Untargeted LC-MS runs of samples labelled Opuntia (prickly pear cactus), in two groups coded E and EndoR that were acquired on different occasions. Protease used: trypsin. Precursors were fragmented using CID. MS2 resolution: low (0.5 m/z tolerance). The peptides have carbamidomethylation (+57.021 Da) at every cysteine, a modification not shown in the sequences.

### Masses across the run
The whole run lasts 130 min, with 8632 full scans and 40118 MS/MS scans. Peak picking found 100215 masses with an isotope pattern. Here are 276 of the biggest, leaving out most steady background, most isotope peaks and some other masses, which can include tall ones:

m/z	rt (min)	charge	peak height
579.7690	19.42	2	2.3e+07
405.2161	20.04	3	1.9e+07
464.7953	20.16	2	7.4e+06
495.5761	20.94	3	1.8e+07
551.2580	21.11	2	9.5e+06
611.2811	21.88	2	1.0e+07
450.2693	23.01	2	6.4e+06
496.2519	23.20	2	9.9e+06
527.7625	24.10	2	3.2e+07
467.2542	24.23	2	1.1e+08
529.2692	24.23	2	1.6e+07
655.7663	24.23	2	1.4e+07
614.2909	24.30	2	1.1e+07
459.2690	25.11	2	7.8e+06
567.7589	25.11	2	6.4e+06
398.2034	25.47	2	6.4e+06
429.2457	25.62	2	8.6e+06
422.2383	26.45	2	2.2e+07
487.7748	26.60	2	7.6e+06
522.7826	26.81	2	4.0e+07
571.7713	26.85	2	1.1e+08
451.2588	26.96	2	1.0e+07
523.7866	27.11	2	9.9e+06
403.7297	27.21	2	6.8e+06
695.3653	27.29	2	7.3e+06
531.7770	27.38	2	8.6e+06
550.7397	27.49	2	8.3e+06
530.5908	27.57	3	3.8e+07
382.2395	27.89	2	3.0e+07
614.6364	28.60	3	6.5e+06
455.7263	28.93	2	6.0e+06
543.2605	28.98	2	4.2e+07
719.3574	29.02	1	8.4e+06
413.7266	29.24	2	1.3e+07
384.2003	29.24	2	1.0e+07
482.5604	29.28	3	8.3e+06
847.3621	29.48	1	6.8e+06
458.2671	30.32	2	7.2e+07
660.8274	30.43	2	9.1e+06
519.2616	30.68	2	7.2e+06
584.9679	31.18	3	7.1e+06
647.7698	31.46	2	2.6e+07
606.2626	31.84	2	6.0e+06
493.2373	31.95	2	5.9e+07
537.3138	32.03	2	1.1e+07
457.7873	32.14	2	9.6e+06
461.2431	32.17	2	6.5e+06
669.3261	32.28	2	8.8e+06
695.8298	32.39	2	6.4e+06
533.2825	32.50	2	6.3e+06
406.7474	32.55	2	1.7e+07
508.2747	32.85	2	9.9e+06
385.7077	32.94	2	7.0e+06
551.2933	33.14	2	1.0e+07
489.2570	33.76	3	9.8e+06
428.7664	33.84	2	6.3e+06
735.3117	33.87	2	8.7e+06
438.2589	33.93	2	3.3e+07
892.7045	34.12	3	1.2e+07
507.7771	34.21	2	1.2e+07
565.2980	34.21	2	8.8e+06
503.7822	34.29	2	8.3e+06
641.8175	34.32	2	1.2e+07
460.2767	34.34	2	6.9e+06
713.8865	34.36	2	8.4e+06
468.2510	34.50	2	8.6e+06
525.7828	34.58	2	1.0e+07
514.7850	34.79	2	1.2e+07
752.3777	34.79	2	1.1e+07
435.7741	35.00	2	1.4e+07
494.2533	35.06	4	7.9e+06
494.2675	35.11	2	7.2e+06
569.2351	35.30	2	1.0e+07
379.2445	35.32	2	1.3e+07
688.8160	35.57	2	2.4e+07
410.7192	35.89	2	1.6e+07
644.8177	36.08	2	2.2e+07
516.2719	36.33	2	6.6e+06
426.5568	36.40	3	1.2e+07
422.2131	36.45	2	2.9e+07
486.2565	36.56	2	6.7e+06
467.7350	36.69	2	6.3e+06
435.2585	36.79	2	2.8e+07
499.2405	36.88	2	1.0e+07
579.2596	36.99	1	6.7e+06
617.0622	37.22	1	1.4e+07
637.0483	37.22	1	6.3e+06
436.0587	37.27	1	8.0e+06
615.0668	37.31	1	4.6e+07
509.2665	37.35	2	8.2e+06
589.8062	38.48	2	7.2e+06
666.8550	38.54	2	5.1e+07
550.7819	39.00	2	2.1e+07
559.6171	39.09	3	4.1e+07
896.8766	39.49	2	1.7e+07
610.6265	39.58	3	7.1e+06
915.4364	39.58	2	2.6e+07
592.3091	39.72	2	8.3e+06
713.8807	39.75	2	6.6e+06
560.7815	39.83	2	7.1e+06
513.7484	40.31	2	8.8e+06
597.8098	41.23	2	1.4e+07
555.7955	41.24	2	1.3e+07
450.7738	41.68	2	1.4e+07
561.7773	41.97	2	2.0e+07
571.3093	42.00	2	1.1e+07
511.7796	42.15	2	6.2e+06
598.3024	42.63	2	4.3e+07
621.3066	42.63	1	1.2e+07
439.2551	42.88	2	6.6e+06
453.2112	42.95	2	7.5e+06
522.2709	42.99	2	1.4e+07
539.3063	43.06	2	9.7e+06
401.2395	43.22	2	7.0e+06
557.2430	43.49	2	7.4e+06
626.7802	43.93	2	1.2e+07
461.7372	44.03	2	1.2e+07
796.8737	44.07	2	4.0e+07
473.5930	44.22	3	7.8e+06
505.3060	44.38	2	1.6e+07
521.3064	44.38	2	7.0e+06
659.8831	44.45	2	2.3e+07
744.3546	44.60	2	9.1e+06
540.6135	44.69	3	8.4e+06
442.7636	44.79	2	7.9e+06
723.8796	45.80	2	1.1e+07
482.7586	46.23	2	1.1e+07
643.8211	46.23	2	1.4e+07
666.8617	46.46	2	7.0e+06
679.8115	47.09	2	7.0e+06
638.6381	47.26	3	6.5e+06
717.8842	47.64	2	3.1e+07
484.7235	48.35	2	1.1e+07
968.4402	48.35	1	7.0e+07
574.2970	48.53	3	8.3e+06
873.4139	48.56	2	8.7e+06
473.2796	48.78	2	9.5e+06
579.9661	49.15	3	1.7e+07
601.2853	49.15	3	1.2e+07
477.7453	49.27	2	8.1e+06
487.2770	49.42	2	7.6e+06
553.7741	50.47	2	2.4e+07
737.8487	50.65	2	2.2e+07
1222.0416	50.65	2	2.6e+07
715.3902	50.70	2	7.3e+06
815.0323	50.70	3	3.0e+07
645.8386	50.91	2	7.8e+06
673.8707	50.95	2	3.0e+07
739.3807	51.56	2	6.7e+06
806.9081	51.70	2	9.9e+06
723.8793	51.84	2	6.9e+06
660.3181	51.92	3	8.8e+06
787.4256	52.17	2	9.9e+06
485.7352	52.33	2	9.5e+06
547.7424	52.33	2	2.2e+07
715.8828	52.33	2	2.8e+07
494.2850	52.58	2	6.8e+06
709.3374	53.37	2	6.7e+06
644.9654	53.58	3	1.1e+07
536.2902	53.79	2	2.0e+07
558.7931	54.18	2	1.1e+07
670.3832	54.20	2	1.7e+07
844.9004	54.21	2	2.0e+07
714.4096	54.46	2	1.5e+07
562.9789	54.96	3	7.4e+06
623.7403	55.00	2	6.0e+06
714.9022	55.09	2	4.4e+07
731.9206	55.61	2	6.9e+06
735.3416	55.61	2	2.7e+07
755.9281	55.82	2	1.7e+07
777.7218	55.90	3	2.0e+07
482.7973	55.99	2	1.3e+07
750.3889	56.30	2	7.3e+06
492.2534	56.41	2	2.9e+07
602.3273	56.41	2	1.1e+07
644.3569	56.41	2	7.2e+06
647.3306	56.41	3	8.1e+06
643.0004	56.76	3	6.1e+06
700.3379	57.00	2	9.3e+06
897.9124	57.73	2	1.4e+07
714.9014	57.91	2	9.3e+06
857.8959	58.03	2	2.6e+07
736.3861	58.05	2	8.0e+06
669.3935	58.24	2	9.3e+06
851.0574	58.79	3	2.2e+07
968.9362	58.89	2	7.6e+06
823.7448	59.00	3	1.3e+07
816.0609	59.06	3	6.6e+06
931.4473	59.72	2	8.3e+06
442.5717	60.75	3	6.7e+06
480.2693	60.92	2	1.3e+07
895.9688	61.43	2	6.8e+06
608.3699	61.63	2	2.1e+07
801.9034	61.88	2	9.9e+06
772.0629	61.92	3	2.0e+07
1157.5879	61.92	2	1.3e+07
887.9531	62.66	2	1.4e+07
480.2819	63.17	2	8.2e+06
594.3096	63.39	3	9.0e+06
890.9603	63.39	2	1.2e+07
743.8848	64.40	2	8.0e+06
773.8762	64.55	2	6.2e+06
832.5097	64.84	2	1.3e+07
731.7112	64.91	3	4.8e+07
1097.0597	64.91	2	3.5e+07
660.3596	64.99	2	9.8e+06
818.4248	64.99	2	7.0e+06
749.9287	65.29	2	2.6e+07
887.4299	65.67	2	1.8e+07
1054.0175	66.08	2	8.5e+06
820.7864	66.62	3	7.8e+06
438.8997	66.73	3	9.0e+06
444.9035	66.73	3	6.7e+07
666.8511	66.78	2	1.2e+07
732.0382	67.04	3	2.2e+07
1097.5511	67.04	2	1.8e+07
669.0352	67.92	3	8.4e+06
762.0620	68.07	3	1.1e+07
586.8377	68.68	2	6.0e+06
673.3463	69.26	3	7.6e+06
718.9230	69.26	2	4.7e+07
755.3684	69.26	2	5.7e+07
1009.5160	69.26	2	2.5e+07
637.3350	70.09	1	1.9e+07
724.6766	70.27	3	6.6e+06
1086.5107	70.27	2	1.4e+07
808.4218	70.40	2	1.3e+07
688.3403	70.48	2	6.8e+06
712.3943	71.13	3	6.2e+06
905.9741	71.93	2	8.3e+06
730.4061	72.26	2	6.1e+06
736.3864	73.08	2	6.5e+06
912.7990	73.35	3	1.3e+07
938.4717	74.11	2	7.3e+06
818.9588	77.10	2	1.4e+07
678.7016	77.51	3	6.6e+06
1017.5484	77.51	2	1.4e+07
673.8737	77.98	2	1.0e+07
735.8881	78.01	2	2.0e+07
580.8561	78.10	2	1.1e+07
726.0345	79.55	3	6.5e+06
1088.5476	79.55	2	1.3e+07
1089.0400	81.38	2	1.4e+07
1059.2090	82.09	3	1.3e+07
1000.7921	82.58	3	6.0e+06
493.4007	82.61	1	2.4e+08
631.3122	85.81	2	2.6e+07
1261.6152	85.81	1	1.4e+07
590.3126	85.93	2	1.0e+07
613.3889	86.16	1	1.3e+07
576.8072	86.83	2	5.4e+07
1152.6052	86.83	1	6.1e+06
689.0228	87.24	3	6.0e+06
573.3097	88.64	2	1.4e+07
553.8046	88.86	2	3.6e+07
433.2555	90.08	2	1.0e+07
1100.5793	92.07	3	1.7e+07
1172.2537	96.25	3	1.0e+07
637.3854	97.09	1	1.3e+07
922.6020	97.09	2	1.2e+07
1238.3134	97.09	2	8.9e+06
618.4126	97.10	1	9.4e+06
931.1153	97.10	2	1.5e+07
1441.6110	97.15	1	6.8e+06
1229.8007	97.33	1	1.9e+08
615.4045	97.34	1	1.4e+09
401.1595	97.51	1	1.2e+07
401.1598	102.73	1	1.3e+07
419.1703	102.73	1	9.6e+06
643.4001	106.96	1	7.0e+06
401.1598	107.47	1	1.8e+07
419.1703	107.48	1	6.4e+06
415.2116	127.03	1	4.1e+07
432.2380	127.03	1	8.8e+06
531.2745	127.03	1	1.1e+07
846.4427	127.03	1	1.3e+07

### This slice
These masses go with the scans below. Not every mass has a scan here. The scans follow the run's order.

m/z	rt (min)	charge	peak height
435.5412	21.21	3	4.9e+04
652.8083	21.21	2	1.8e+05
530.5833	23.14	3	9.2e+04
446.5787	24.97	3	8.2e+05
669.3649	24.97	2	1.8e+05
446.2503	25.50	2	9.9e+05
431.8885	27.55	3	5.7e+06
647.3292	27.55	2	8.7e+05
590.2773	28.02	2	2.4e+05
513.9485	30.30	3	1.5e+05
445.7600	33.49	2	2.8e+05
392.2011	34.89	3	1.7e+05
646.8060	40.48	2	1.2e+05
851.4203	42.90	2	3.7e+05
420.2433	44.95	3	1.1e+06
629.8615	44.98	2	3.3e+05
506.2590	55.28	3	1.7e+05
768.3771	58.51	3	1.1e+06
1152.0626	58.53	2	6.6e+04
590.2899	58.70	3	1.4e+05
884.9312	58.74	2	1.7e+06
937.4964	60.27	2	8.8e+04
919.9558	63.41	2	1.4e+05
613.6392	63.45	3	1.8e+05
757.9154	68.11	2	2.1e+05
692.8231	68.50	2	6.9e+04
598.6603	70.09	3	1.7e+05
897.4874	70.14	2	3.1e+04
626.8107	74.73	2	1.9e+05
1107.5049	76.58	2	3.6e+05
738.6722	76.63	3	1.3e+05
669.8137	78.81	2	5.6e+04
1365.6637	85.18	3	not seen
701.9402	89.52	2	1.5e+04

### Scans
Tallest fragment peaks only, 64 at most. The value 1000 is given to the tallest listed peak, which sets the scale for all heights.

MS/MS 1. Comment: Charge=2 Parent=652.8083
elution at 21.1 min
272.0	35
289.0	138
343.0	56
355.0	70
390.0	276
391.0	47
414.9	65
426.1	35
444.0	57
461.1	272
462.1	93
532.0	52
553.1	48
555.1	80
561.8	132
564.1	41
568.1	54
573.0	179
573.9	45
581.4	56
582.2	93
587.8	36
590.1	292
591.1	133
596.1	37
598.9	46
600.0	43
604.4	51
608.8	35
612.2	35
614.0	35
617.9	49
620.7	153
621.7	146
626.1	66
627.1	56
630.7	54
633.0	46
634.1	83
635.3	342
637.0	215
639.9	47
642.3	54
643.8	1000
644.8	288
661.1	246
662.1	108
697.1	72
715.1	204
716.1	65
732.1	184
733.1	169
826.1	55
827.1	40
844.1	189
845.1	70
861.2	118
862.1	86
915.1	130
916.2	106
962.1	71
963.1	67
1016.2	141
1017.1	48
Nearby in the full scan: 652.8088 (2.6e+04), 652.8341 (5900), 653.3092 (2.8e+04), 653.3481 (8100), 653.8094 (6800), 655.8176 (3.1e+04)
Putative peptide: AAEATEAAEATNR
Confidence: near certain, 99%
Alternative assignments: none
Identified fragments: y2+ = 289.0, b4+ = 343.0, y3+ = 390.0, y3+ isotope = 391.0, b5-H2O+ = 426.1, y4+ = 461.1, y4+ isotope = 462.1, b6-H2O+ = 555.1, y5+ = 590.1, y5+ isotope = 591.1, b7-H2O+ = 626.1, precursor-H2O++ = 643.8, y6+ = 661.1, y6+ isotope = 662.1, b8-H2O+ = 697.1, b8+ = 715.1, b8+ isotope = 716.1, y7+ = 732.1, b9-H2O+ = 826.1, b9+ = 844.1, b9+ isotope = 845.1, y8+ = 861.2, b10+ = 915.1, y9+ = 962.1, b11+ = 1016.2, b11+ isotope = 1017.1

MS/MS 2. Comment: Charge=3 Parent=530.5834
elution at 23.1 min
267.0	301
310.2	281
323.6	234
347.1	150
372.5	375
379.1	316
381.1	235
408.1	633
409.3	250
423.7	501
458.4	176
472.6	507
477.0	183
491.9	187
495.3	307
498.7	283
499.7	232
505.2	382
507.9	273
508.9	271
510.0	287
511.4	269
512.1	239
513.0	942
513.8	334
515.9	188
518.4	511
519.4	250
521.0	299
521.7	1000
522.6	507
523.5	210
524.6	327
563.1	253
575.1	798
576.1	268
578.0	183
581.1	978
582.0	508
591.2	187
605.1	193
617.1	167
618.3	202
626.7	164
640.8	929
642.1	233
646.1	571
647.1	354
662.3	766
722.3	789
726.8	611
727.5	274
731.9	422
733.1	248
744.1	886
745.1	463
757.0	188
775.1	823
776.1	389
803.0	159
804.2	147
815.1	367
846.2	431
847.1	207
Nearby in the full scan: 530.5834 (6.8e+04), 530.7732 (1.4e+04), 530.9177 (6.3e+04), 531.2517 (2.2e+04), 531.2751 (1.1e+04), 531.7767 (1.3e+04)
Putative peptide: HEAATAYAEAGHAYK
Confidence: near certain, 99%
Alternative assignments: none
Identified fragments: b2+ = 267.0, y6++ = 323.6, b7++ = 372.5, y3+ = 381.1, b8++ = 408.1, y8++ = 423.7, b9++ = 472.6, y9++ = 505.2, b10++ = 507.9, b5+ = 510.0, precursor-H2O+++ = 524.6, b6-H2O+ = 563.1, y5+ = 575.1, y5+ isotope = 576.1, b6+ = 581.1, y11++ = 591.2, b12++ = 605.1, y12++ = 626.7, b13++ = 640.8, y6+ = 646.1, y13++ = 662.3, b14++ = 722.3, y14++ = 726.8, b7+ = 744.1, b7+ isotope = 745.1, y7+ = 775.1, y7+ isotope = 776.1, b8+ = 815.1, y8+ = 846.2, y8+ isotope = 847.1

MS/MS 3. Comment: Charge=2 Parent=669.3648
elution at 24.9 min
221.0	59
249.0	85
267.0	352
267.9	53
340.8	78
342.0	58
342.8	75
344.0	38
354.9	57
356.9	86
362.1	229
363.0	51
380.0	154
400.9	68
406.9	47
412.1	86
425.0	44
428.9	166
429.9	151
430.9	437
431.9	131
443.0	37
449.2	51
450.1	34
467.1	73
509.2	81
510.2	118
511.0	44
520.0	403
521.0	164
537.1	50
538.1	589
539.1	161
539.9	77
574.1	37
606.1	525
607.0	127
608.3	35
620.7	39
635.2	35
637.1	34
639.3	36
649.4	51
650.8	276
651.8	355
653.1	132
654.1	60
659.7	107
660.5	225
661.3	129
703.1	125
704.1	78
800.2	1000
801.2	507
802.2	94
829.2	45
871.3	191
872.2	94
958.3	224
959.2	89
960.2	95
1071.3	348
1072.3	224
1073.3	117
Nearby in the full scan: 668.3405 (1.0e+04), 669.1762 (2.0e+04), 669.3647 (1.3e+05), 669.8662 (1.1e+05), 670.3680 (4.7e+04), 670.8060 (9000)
Putative peptide: HELSAPPPPPPAK
Confidence: near certain, 99%
Alternative assignments: none
Identified fragments: b2-H2O+ = 249.0, b2+ = 267.0, b3-H2O+ = 362.1, b3-H2O+ isotope = 363.0, b3+ = 380.0, y4+ = 412.1, b4+ = 467.1, y5+ = 509.2, a5+ = 510.2, b5-H2O+ = 520.0, b5-H2O+ isotope = 521.0, b5+ = 538.1, b5+ isotope = 539.1, y6+ = 606.1, y6+ isotope = 607.0, b6+ = 635.2, y7+ = 703.1, y8+ = 800.2, y8+ isotope = 801.2, b8+ = 829.2, y9+ = 871.3, y9+ isotope = 872.2, y10+ = 958.3, y10+ isotope = 959.2, y11+ = 1071.3, y11+ isotope = 1072.3

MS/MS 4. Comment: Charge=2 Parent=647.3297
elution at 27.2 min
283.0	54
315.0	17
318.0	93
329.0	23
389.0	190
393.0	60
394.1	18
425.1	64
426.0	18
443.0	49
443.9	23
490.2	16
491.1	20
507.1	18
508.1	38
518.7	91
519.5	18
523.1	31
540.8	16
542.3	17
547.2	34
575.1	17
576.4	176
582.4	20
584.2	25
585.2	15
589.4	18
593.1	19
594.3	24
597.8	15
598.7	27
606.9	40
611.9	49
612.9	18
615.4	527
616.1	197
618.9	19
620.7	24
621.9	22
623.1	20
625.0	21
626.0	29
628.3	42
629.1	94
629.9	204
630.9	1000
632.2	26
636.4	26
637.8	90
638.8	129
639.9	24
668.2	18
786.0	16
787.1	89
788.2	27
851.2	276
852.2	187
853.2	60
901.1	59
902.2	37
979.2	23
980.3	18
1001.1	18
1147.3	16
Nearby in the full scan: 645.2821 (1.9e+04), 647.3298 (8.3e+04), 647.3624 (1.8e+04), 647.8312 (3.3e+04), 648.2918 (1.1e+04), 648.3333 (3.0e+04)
Putative peptide: AADGKPFVDVM[Oxidation]K
Confidence: near certain, 99%
Alternative assignments: none
Identified fragments: y3+ = 393.0, y3+ isotope = 394.1, b5-H2O+ = 425.1, b5+ = 443.0, y4+ = 508.1, y9++ = 518.7, b6-NH3+ = 523.1, y10++ = 576.4, y7+ = 851.2, y7+ isotope = 852.2, b9+ = 901.1, b9+ isotope = 902.2, y8+ = 979.2, y8+ isotope = 980.3

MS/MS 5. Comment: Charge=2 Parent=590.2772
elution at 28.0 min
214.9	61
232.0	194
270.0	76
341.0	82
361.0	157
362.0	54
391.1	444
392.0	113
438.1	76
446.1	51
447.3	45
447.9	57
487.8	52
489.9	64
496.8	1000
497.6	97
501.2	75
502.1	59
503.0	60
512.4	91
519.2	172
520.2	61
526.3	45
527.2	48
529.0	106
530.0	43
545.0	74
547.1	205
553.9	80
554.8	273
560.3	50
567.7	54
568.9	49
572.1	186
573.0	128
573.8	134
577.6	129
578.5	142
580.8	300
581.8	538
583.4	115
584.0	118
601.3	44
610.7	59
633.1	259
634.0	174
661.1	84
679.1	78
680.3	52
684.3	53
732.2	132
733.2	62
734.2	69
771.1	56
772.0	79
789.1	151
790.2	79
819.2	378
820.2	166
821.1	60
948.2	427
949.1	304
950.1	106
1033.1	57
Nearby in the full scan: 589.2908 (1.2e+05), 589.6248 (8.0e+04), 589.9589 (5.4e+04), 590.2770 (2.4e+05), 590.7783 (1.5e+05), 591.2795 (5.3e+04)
Putative peptide: ACESVNQPFK
Confidence: near certain, 99%
Alternative assignments: none
Identified fragments: b2+ = 232.0, b3+ = 361.0, b3+ isotope = 362.0, y3+ = 391.1, y3+ isotope = 392.0, b4+ = 447.9, y4-H2O+ = 501.2, y4+ = 519.2, y4+ isotope = 520.2, b5-H2O+ = 529.0, b5-H2O+ isotope = 530.0, b5+ = 547.1, y9++ = 554.8, precursor-H2O++ = 580.8, y5+ = 633.1, b6+ = 661.1, y6+ = 732.2, y6+ isotope = 733.2, b7-H2O+ = 771.1, b7+ = 789.1, b7+ isotope = 790.2, y7+ = 819.2, y7+ isotope = 820.2, y8+ = 948.2, y8+ isotope = 949.1, b9+ = 1033.1

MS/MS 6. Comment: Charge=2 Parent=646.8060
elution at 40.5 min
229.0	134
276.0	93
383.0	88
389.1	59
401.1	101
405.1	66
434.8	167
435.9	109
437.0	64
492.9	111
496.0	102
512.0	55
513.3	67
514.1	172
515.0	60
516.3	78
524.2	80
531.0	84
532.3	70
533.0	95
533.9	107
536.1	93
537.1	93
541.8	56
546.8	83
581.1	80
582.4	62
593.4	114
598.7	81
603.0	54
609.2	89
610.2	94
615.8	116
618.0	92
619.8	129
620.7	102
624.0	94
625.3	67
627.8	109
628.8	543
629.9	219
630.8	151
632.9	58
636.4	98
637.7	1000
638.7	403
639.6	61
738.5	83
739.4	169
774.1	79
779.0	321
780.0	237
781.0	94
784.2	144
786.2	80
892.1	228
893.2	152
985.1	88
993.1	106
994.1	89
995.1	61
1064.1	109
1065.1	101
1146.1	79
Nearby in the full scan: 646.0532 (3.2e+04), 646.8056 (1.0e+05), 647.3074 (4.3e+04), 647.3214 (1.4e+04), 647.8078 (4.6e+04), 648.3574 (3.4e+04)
Putative peptide: LDATLQDMEEK
Confidence: near certain, 99%
Alternative assignments: none
Identified fragments: b2+ = 229.0, y2+ = 276.0, b4-H2O+ = 383.0, b4+ = 401.1, y3+ = 405.1, b5-H2O+ = 496.0, b5+ = 514.1, b5+ isotope = 515.0, y4+ = 536.1, b6-H2O+ = 624.0, y5-H2O+ = 632.9, precursor-H2O++ = 637.7, y6+ = 779.0, y7+ = 892.1, y7+ isotope = 893.2, y8+ = 993.1, y9+ = 1064.1, b10+ = 1146.1

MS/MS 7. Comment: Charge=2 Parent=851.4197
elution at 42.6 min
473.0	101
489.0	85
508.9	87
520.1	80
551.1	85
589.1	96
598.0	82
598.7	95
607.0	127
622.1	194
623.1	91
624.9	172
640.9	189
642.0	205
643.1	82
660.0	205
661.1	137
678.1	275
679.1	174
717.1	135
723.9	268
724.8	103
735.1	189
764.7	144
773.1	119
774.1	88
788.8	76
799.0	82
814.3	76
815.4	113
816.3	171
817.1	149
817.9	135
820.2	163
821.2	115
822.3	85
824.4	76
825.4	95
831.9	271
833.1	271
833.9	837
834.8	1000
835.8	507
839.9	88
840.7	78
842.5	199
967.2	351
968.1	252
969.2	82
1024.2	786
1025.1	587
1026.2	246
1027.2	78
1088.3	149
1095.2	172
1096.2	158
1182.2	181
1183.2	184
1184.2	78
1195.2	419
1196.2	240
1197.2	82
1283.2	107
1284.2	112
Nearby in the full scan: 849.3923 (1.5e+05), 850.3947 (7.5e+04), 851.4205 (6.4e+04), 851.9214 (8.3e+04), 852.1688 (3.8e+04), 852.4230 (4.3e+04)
Putative peptide: GVVYTSAGPTFASESTK
Confidence: near certain, 99%
Alternative assignments: none
Identified fragments: b5+ = 520.1, y5+ = 551.1, b6-H2O+ = 589.1, b6+ = 607.0, y6+ = 622.1, y6+ isotope = 623.1, y13++ = 642.0, b7-H2O+ = 660.0, b7+ = 678.1, b8-H2O+ = 717.1, b8+ = 735.1, y15++ = 773.1, y9+ = 967.2, y9+ isotope = 968.1, y10+ = 1024.2, y10+ isotope = 1025.1, y11+ = 1095.2, y12+ = 1182.2

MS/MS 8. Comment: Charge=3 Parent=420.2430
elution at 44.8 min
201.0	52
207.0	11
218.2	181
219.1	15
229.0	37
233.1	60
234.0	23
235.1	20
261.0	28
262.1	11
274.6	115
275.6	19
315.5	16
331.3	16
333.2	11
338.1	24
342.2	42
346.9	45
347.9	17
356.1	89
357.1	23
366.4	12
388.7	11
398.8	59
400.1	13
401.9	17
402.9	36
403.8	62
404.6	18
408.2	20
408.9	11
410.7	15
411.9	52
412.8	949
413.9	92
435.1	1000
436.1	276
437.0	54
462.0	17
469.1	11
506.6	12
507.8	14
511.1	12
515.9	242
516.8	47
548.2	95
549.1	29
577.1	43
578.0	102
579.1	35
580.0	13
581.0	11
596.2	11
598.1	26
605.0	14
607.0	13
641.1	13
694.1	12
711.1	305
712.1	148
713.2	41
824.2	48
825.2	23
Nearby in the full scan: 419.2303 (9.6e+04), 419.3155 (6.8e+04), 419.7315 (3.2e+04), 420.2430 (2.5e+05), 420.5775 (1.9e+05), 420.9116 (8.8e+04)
Putative peptide: DIKPGSIIPYR
Confidence: near certain, 99%
Alternative assignments: none
Identified fragments: a2+ = 201.0, y3++ = 218.2, b2+ = 229.0, y4++ = 274.6, y2+ = 338.1, b7++ = 356.1, b8++ = 412.8, y3+ = 435.1, y9++ = 515.9, y4+ = 548.2, y4+ isotope = 549.1, b6+ = 598.1, b7+ = 711.1, b7+ isotope = 712.1, b8+ = 824.2, b8+ isotope = 825.2

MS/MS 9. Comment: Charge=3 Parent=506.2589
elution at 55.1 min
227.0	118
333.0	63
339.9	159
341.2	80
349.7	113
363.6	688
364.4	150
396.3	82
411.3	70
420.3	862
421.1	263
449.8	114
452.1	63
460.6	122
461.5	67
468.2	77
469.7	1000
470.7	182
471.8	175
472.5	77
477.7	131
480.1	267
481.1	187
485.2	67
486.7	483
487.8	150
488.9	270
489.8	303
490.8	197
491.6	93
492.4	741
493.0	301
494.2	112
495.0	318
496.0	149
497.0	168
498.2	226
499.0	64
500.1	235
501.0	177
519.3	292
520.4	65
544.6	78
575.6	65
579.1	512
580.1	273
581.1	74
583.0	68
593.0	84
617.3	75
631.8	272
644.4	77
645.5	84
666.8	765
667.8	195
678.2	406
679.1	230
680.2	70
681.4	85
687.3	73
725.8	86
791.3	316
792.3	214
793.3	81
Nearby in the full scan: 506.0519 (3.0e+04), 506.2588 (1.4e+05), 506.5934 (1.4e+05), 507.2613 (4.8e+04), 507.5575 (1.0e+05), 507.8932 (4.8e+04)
Putative peptide: SHQM[Oxidation]PELVVFWK
Confidence: near certain, 99%
Alternative assignments: none
Identified fragments: y2+ = 333.0, b6++ = 363.6, y6++ = 396.3, b7++ = 420.3, y7++ or b8-H2O++ = 460.6, b8++ = 469.7, y3+ = 480.1, b4+ = 500.1, b9++ = 519.3, y4+ = 579.1, y5+ = 678.2, y5+ isotope = 679.1, y6+ = 791.3

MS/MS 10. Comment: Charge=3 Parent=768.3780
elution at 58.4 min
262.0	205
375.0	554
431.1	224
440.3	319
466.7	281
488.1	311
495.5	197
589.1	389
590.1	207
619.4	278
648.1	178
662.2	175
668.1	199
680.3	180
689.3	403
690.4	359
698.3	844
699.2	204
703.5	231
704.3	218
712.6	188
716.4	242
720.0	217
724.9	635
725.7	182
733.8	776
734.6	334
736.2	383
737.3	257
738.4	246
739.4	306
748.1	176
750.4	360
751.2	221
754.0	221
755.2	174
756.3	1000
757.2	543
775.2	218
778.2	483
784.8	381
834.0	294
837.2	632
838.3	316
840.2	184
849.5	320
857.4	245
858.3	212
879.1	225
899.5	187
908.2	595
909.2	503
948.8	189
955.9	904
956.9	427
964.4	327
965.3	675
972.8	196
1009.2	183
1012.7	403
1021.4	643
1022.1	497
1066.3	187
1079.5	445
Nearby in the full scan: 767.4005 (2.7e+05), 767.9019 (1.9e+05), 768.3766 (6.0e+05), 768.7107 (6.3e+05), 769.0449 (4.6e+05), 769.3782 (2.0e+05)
Putative peptide: HAGDLGNITAGDDGTATFTIIDK
Confidence: near certain, 99%
Alternative assignments: none
Identified fragments: y2+ = 262.0, y3+ = 375.0, b9++ = 440.3, y4+ = 488.1, y5+ = 589.1, b13++ = 619.4, b7-NH3+ or b14++ = 648.1, y13-H2O++ = 668.1, b15++ = 698.3, y14++ = 712.6, b16++ = 733.8, y6+ = 736.2, b17-H2O++ = 775.2, b8+ = 778.2, y7+ = 837.2, y7+ isotope = 838.3, b9+ = 879.1, y8+ or b19++ = 908.2, b20++ = 965.3, b21++ = 1021.4, y10+ = 1066.3

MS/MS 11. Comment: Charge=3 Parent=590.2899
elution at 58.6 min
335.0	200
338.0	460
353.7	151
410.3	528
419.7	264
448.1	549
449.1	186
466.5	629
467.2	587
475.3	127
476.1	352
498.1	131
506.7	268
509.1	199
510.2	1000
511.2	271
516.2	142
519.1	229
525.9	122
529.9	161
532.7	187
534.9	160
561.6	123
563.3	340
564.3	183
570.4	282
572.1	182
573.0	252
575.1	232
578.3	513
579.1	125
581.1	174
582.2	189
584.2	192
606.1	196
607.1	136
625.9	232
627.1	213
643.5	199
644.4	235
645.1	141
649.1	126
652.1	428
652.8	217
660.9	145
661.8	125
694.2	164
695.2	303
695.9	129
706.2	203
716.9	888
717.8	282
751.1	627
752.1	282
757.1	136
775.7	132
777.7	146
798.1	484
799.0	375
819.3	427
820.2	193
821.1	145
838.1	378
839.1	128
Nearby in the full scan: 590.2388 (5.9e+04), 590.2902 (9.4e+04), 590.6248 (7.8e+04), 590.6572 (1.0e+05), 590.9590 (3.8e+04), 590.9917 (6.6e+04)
Putative peptide: LSSEVQIDSGFSALCR
Confidence: near certain, 99%
Alternative assignments: none
Identified fragments: y2+ = 335.0, y3+ = 448.1, y3+ isotope = 449.1, y9++ = 506.7, b5+ = 516.2, y10++ = 563.3, b12++ = 625.9, b6+ = 644.4, b15++ = 798.1

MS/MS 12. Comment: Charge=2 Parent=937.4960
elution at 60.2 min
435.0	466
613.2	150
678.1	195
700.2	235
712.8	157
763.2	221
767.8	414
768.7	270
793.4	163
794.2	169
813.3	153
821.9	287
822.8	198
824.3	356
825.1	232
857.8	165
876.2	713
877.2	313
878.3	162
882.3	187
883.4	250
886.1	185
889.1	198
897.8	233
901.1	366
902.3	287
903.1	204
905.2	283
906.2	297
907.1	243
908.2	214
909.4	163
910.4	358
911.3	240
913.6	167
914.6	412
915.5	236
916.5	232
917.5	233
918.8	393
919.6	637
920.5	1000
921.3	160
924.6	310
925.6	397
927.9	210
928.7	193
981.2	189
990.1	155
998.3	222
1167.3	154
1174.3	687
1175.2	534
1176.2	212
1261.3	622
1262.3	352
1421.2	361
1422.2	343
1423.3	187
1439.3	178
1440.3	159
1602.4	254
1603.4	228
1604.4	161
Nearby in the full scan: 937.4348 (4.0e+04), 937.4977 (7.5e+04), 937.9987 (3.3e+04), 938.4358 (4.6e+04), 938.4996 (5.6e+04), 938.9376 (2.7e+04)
Putative peptide: LLILCSPSNPTGSVYPR
Confidence: near certain, 99%
Alternative assignments: none
Identified fragments: y3+ or b4-H2O+ = 435.0, b5+ = 613.2, y6+ = 678.1, b6+ = 700.2, y14++ = 767.8, y15++ = 824.3, y8+ = 876.2, y8+ isotope = 877.2, b9-NH3+ = 981.2, y9+ = 990.1, b9+ = 998.3, y11+ = 1174.3, y11+ isotope = 1175.2, y12+ = 1261.3, y12+ isotope = 1262.3, y13+ = 1421.2, y13+ isotope = 1422.2, b14+ = 1439.3, b14+ isotope = 1440.3, b15+ = 1602.4, b15+ isotope = 1603.4

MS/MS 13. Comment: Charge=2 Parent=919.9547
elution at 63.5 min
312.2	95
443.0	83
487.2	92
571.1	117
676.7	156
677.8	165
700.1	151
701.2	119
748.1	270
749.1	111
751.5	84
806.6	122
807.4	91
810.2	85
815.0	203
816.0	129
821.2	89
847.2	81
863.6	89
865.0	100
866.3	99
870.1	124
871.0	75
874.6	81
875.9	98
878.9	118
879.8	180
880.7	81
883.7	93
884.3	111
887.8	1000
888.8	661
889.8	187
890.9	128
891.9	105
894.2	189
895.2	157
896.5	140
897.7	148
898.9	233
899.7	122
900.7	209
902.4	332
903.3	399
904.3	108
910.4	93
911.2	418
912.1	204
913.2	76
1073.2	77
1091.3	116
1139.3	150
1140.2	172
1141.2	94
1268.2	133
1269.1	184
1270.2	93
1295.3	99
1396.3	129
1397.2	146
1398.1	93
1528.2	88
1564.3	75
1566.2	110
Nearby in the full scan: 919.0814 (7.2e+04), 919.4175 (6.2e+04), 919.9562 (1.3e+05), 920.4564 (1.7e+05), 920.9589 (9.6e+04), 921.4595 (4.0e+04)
Putative peptide: TPLMQEDIYNM[Oxidation]LVQK
Confidence: near certain, 99%
Alternative assignments: none
Identified fragments: b4+ = 443.0, y4+ = 487.2, b5+ = 571.1, b6+ = 700.1, y6+ = 748.1, y6+ isotope = 749.1, b7+ = 815.0, b7+ isotope = 816.0, y7-NH3+ = 894.2, y7+ = 911.2, y7+ isotope = 912.1, b9-H2O+ = 1073.2, b9+ = 1091.3, y9+ = 1139.3, y10+ = 1268.2, y11+ = 1396.3

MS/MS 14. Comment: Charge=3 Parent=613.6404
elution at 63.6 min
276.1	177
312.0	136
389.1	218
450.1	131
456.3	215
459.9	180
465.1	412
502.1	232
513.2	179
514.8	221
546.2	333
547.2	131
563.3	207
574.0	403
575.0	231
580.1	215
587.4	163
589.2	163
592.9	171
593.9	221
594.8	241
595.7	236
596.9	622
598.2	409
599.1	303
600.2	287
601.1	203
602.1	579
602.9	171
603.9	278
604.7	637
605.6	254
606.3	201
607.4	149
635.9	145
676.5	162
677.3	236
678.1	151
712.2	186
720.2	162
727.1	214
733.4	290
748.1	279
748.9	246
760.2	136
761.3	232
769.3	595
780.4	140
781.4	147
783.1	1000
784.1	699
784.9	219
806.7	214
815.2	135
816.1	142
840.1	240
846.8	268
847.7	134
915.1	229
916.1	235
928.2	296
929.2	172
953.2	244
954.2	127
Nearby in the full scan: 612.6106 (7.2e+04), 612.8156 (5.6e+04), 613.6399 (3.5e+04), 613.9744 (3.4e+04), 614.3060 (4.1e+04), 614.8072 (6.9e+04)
Putative peptide: TPLMQEDIYNM[Oxidation]LVQK
Confidence: very likely, 90%
Alternative assignments: none
Identified fragments: b8++ = 465.1, b9++ = 546.2, b12++ = 733.4, b13++ = 783.1, b14++ = 846.8

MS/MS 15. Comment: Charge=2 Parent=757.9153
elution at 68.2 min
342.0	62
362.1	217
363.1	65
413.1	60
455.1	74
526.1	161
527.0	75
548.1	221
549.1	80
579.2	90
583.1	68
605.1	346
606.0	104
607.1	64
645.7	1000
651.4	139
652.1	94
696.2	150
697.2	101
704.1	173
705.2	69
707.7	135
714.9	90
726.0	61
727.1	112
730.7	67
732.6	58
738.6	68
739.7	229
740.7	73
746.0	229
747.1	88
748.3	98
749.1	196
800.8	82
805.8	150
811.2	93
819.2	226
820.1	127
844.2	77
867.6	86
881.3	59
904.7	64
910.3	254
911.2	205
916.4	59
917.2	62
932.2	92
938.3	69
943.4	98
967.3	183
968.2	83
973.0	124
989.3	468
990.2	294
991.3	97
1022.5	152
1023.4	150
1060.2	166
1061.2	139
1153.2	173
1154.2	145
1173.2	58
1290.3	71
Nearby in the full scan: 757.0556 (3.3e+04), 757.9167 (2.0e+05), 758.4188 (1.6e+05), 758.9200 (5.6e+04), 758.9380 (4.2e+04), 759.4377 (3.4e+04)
Putative peptide: LVEIAGLDVGWSQK
Confidence: near certain, 99%
Alternative assignments: none
Identified fragments: b3+ = 342.0, y3+ = 362.1, y3+ isotope = 363.1, b4+ = 455.1, b5+ = 526.1, b5+ isotope = 527.0, y4+ = 548.1, y4+ isotope = 549.1, b6+ = 583.1, y5+ = 605.1, y5+ isotope = 606.0, b7+ = 696.2, y6+ = 704.1, y6+ isotope = 705.2, b8+ = 811.2, y7+ = 819.2, y7+ isotope = 820.1, b9+ = 910.3, y8+ = 932.2, b10+ = 967.3, b10+ isotope = 968.2, y9+ = 989.3, y9+ isotope = 990.2, y10+ = 1060.2, y10+ isotope = 1061.2

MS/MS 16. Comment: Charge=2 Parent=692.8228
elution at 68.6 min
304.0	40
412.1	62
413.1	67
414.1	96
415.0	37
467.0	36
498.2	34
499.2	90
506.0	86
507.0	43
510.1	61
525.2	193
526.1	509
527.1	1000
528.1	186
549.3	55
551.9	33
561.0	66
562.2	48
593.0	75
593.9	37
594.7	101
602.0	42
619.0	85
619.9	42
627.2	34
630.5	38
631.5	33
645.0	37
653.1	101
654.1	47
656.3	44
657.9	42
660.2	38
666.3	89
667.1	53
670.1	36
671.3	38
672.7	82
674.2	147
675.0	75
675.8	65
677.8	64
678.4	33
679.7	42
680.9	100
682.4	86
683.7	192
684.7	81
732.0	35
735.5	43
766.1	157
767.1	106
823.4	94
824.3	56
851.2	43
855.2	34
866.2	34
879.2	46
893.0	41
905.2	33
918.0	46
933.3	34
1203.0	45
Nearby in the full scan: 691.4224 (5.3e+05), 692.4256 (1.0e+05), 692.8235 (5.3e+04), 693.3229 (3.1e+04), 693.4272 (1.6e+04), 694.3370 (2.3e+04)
Putative peptide: DFNEILDAYER
Confidence: toss-up, 40%
Alternative assignments: other (toss-up, 60%)
Identified fragments: y2+ = 304.0, y3+ = 467.0, b4+ = 506.0, b5-NH3+ = 602.0, b5+ = 619.0, b5+ isotope = 619.9, y5+ = 653.1, y5+ isotope = 654.1, precursor-H2O++ = 683.7, b6+ = 732.0, y6+ = 766.1, y7+ = 879.2

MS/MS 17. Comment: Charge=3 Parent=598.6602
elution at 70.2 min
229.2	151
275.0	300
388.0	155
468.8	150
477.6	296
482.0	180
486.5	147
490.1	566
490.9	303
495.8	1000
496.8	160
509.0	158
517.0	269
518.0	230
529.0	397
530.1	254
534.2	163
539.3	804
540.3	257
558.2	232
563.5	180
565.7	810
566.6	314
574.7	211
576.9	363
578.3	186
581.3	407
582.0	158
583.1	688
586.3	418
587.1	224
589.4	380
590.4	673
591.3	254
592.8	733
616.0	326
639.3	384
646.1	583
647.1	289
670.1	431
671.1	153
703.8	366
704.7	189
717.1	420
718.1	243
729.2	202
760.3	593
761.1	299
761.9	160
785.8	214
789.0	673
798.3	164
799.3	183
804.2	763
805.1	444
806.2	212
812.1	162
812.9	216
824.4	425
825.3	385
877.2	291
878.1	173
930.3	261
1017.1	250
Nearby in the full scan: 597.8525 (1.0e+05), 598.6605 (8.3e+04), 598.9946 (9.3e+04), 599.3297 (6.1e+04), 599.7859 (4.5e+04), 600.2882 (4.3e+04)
Putative peptide: HILAVLDDLSAEQ[Deamidated]LGAK
Confidence: near certain, 99%
Alternative assignments: none
Identified fragments: y3+ = 275.0, y4+ = 388.0, b9++ = 495.8, y5+ or y10++ = 517.0, b5+ = 534.2, b10++ = 539.3, b11++ or y11++ = 574.7, precursor-H2O+++ = 592.8, b12++ = 639.3, y6+ = 646.1, b13++ = 703.8, y7+ = 717.1, y7+ isotope = 718.1, b14++ = 760.3, b15++ = 789.0, y8+ = 804.2, y8+ isotope = 805.1, b16++ = 824.4, b8+ = 877.2, b8+ isotope = 878.1

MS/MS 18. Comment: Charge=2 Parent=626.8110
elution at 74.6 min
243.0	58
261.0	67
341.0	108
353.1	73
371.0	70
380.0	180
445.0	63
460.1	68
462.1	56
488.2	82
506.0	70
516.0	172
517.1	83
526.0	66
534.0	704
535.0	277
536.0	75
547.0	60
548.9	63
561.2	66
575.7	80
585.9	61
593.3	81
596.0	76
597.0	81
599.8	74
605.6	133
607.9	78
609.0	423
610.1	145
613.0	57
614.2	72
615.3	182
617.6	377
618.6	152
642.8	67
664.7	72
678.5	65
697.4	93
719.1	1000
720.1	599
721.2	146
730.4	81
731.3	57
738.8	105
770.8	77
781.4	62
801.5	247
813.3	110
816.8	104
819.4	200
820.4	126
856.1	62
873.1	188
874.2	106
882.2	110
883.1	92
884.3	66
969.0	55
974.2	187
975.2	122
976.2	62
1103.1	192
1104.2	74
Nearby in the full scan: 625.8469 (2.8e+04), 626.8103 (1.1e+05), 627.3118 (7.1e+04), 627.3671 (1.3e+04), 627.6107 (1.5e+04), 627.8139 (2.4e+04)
Putative peptide: LGISYPELTEM
Confidence: near certain, 99%
Alternative assignments: none
Identified fragments: y2-H2O+ = 261.0, b4-H2O+ = 353.1, b4+ = 371.0, y3+ = 380.0, a5+ = 506.0, b5-H2O+ = 516.0, b5+ = 534.0, b5+ isotope = 535.0, b6-H2O+ = 613.0, precursor-H2O++ = 617.6, y6+ = 719.1, y6+ isotope = 720.1, b8+ = 873.1, b8+ isotope = 874.2, y7+ = 882.2, y8+ = 969.0, b9+ = 974.2, b9+ isotope = 975.2, b10+ = 1103.1, b10+ isotope = 1104.2

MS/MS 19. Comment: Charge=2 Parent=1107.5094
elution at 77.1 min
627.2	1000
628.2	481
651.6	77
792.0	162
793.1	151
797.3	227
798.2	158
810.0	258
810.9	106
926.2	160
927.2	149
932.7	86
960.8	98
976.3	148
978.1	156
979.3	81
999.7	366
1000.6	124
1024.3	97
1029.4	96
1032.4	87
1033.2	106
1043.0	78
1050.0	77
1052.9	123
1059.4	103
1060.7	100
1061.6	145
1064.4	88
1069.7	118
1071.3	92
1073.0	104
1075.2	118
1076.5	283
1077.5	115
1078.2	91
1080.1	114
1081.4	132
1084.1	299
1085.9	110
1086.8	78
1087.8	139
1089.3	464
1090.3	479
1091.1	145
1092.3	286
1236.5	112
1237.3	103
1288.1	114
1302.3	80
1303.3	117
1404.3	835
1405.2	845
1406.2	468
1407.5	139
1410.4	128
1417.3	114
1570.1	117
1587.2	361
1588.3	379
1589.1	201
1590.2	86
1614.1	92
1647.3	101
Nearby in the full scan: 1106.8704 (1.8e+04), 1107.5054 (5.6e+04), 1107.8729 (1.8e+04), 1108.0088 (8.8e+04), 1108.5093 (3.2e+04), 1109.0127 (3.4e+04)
Putative peptide: FDSGCGWPAFYEGLPGAINR
Confidence: very likely, 90%
Alternative assignments: none
Identified fragments: y6+ = 627.2, y6+ isotope = 628.2, b7-H2O+ = 792.0, y8+ = 797.3, b7+ = 810.0, b7+ isotope = 810.9, y9+ = 926.2, y17++ = 932.7, y18++ = 976.3, b9+ = 978.1, y10-H2O+ = 1071.3, y10+ = 1089.3, y11+ = 1236.5, b11+ = 1288.1, y13+ = 1404.3, y13+ isotope = 1405.2, b12+ = 1417.3, y15+ = 1647.3

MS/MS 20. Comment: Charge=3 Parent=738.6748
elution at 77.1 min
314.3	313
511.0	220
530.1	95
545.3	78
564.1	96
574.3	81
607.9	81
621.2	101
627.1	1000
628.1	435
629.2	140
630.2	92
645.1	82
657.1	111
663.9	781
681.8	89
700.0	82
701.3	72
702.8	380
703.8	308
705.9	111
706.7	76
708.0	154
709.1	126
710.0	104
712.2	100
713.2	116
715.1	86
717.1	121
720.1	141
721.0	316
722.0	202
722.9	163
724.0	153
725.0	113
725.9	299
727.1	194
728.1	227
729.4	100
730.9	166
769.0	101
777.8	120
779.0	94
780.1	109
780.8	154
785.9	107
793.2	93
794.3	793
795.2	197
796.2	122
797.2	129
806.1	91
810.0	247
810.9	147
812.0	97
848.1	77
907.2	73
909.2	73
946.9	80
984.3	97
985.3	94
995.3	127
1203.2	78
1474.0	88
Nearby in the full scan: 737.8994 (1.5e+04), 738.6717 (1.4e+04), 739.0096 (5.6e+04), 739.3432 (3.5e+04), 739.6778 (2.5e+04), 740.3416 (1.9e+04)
Same neutral mass as scan 19, at another charge and at about the same time. The peaks in common include that scan's b7+, y6+ and y8+.
Putative peptide: FDSGCGWPAFYEGLPGAINR
Confidence: very likely, 90%
Alternative assignments: none
Identified fragments: y6++ = 314.3, y5+ = 530.1, y10++ = 545.3, y6+ = 627.1, y6+ isotope = 628.1, b11++ or y12-H2O++ = 645.1, b12-H2O++ = 700.0, y13++ = 702.8, b14++ = 794.3, y8+ = 797.2, b7+ = 810.0, b7+ isotope = 810.9, b8+ = 907.2, y9-NH3+ = 909.2

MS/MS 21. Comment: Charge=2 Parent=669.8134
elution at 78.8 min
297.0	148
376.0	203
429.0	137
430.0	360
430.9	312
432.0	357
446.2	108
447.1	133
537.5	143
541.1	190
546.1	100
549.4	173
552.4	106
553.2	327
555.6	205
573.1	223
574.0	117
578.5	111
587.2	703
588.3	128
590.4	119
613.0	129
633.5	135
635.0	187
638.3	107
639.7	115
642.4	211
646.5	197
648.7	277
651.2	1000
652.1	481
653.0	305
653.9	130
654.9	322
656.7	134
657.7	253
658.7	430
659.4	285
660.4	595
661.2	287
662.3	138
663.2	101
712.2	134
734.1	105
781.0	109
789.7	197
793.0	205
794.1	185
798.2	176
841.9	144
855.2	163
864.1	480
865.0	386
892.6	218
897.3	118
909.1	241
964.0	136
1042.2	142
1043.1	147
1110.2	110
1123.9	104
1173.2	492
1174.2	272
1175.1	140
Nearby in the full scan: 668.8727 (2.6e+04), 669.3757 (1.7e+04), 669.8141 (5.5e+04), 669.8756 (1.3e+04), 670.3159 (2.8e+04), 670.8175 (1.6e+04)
Putative peptide: LDFVADHPFMF
Confidence: likely, 70%
Alternative assignments: IDFVADHPFMF (long shot, 30%)
I/L variants: identical fragment masses.
Identified fragments for the leading candidate: y2+ = 297.0, b3+ = 376.0, a4+ = 447.1, y4+ = 541.1, b5+ = 546.1, y9++ = 555.6, b10++ = 587.2, y10++ = 613.0, precursor-H2O++ = 660.4, y6+ = 793.0, b7+ = 798.2, y7+ = 864.1, b9+ = 1042.2, y9+ = 1110.2, b10+ = 1173.2, b10+ isotope = 1174.2

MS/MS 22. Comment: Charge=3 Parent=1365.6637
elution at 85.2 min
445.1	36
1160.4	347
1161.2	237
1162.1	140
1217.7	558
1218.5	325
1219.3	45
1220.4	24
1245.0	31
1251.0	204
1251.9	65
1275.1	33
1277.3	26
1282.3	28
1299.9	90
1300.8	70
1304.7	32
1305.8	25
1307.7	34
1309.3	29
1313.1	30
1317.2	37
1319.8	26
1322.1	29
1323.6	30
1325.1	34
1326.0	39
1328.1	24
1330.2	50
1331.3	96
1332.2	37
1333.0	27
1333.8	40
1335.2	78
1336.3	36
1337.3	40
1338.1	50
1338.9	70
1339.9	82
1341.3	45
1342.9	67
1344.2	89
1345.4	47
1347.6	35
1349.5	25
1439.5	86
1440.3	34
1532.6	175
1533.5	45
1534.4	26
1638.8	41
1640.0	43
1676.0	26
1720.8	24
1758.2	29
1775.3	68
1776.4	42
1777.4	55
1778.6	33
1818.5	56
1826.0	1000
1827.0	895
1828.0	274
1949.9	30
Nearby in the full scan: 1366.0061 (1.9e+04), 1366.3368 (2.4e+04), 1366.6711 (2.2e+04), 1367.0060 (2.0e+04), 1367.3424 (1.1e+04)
Putative peptide: VVFVPNYNVSVAEMLIPGSELSQHISTAGMEASGTSNMK
Confidence: very likely, 90%
Alternative assignments: none
Identified fragments: y23++ = 1160.4, y36+++ = 1251.0, y37+++ = 1299.9, y28++ = 1439.5, y30++ or b14-NH3+ = 1532.6, y32++ = 1638.8, y34++ = 1777.4, y35++ = 1826.0, y19+ = 1949.9

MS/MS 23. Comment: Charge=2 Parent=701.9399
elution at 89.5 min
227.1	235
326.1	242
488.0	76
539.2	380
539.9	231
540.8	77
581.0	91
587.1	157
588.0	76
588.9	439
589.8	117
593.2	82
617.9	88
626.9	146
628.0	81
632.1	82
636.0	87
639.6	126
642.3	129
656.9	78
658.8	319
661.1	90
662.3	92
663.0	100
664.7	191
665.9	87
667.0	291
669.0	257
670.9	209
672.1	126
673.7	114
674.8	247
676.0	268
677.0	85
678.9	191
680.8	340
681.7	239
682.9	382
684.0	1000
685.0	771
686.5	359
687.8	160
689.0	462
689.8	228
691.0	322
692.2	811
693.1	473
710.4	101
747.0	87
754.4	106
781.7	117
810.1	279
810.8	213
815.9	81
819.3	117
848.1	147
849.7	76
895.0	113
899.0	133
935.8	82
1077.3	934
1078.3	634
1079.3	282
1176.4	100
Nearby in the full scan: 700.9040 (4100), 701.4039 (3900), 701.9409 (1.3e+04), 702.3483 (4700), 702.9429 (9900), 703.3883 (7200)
Putative peptide: unknown

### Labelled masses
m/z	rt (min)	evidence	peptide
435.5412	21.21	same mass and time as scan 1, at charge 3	AAEATEAAEATNR
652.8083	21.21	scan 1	AAEATEAAEATNR
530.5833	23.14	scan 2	HEAATAYAEAGHAYK
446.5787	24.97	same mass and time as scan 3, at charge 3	HELSAPPPPPPAK
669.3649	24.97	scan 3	HELSAPPPPPPAK
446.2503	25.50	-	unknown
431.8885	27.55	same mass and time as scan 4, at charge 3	AADGKPFVDVM[Oxidation]K
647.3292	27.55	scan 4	AADGKPFVDVM[Oxidation]K
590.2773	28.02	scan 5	ACESVNQPFK
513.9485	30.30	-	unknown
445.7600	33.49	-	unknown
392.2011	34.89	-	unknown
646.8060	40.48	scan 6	LDATLQDMEEK
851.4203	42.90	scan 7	GVVYTSAGPTFASESTK
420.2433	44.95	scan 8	DIKPGSIIPYR
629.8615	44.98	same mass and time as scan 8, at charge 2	DIKPGSIIPYR
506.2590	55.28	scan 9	SHQM[Oxidation]PELVVFWK
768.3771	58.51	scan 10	HAGDLGNITAGDDGTATFTIIDK
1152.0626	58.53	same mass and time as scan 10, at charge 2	HAGDLGNITAGDDGTATFTIIDK
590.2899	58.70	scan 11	LSSEVQIDSGFSALCR
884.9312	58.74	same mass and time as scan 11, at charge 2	LSSEVQIDSGFSALCR
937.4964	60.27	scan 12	LLILCSPSNPTGSVYPR
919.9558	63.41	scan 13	TPLMQEDIYNM[Oxidation]LVQK
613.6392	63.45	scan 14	TPLMQEDIYNM[Oxidation]LVQK
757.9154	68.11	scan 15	LVEIAGLDVGWSQK
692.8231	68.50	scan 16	DFNEILDAYER (only a guess)
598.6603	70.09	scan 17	HILAVLDDLSAEQ[Deamidated]LGAK
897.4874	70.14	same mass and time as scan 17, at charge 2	HILAVLDDLSAEQ[Deamidated]LGAK
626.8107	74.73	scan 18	LGISYPELTEM
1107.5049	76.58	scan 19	FDSGCGWPAFYEGLPGAINR
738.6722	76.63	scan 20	FDSGCGWPAFYEGLPGAINR
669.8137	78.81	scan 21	LDFVADHPFMF (I or L uncertain)
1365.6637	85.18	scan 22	VVFVPNYNVSVAEMLIPGSELSQHISTAGMEASGTSNMK
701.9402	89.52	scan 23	unknown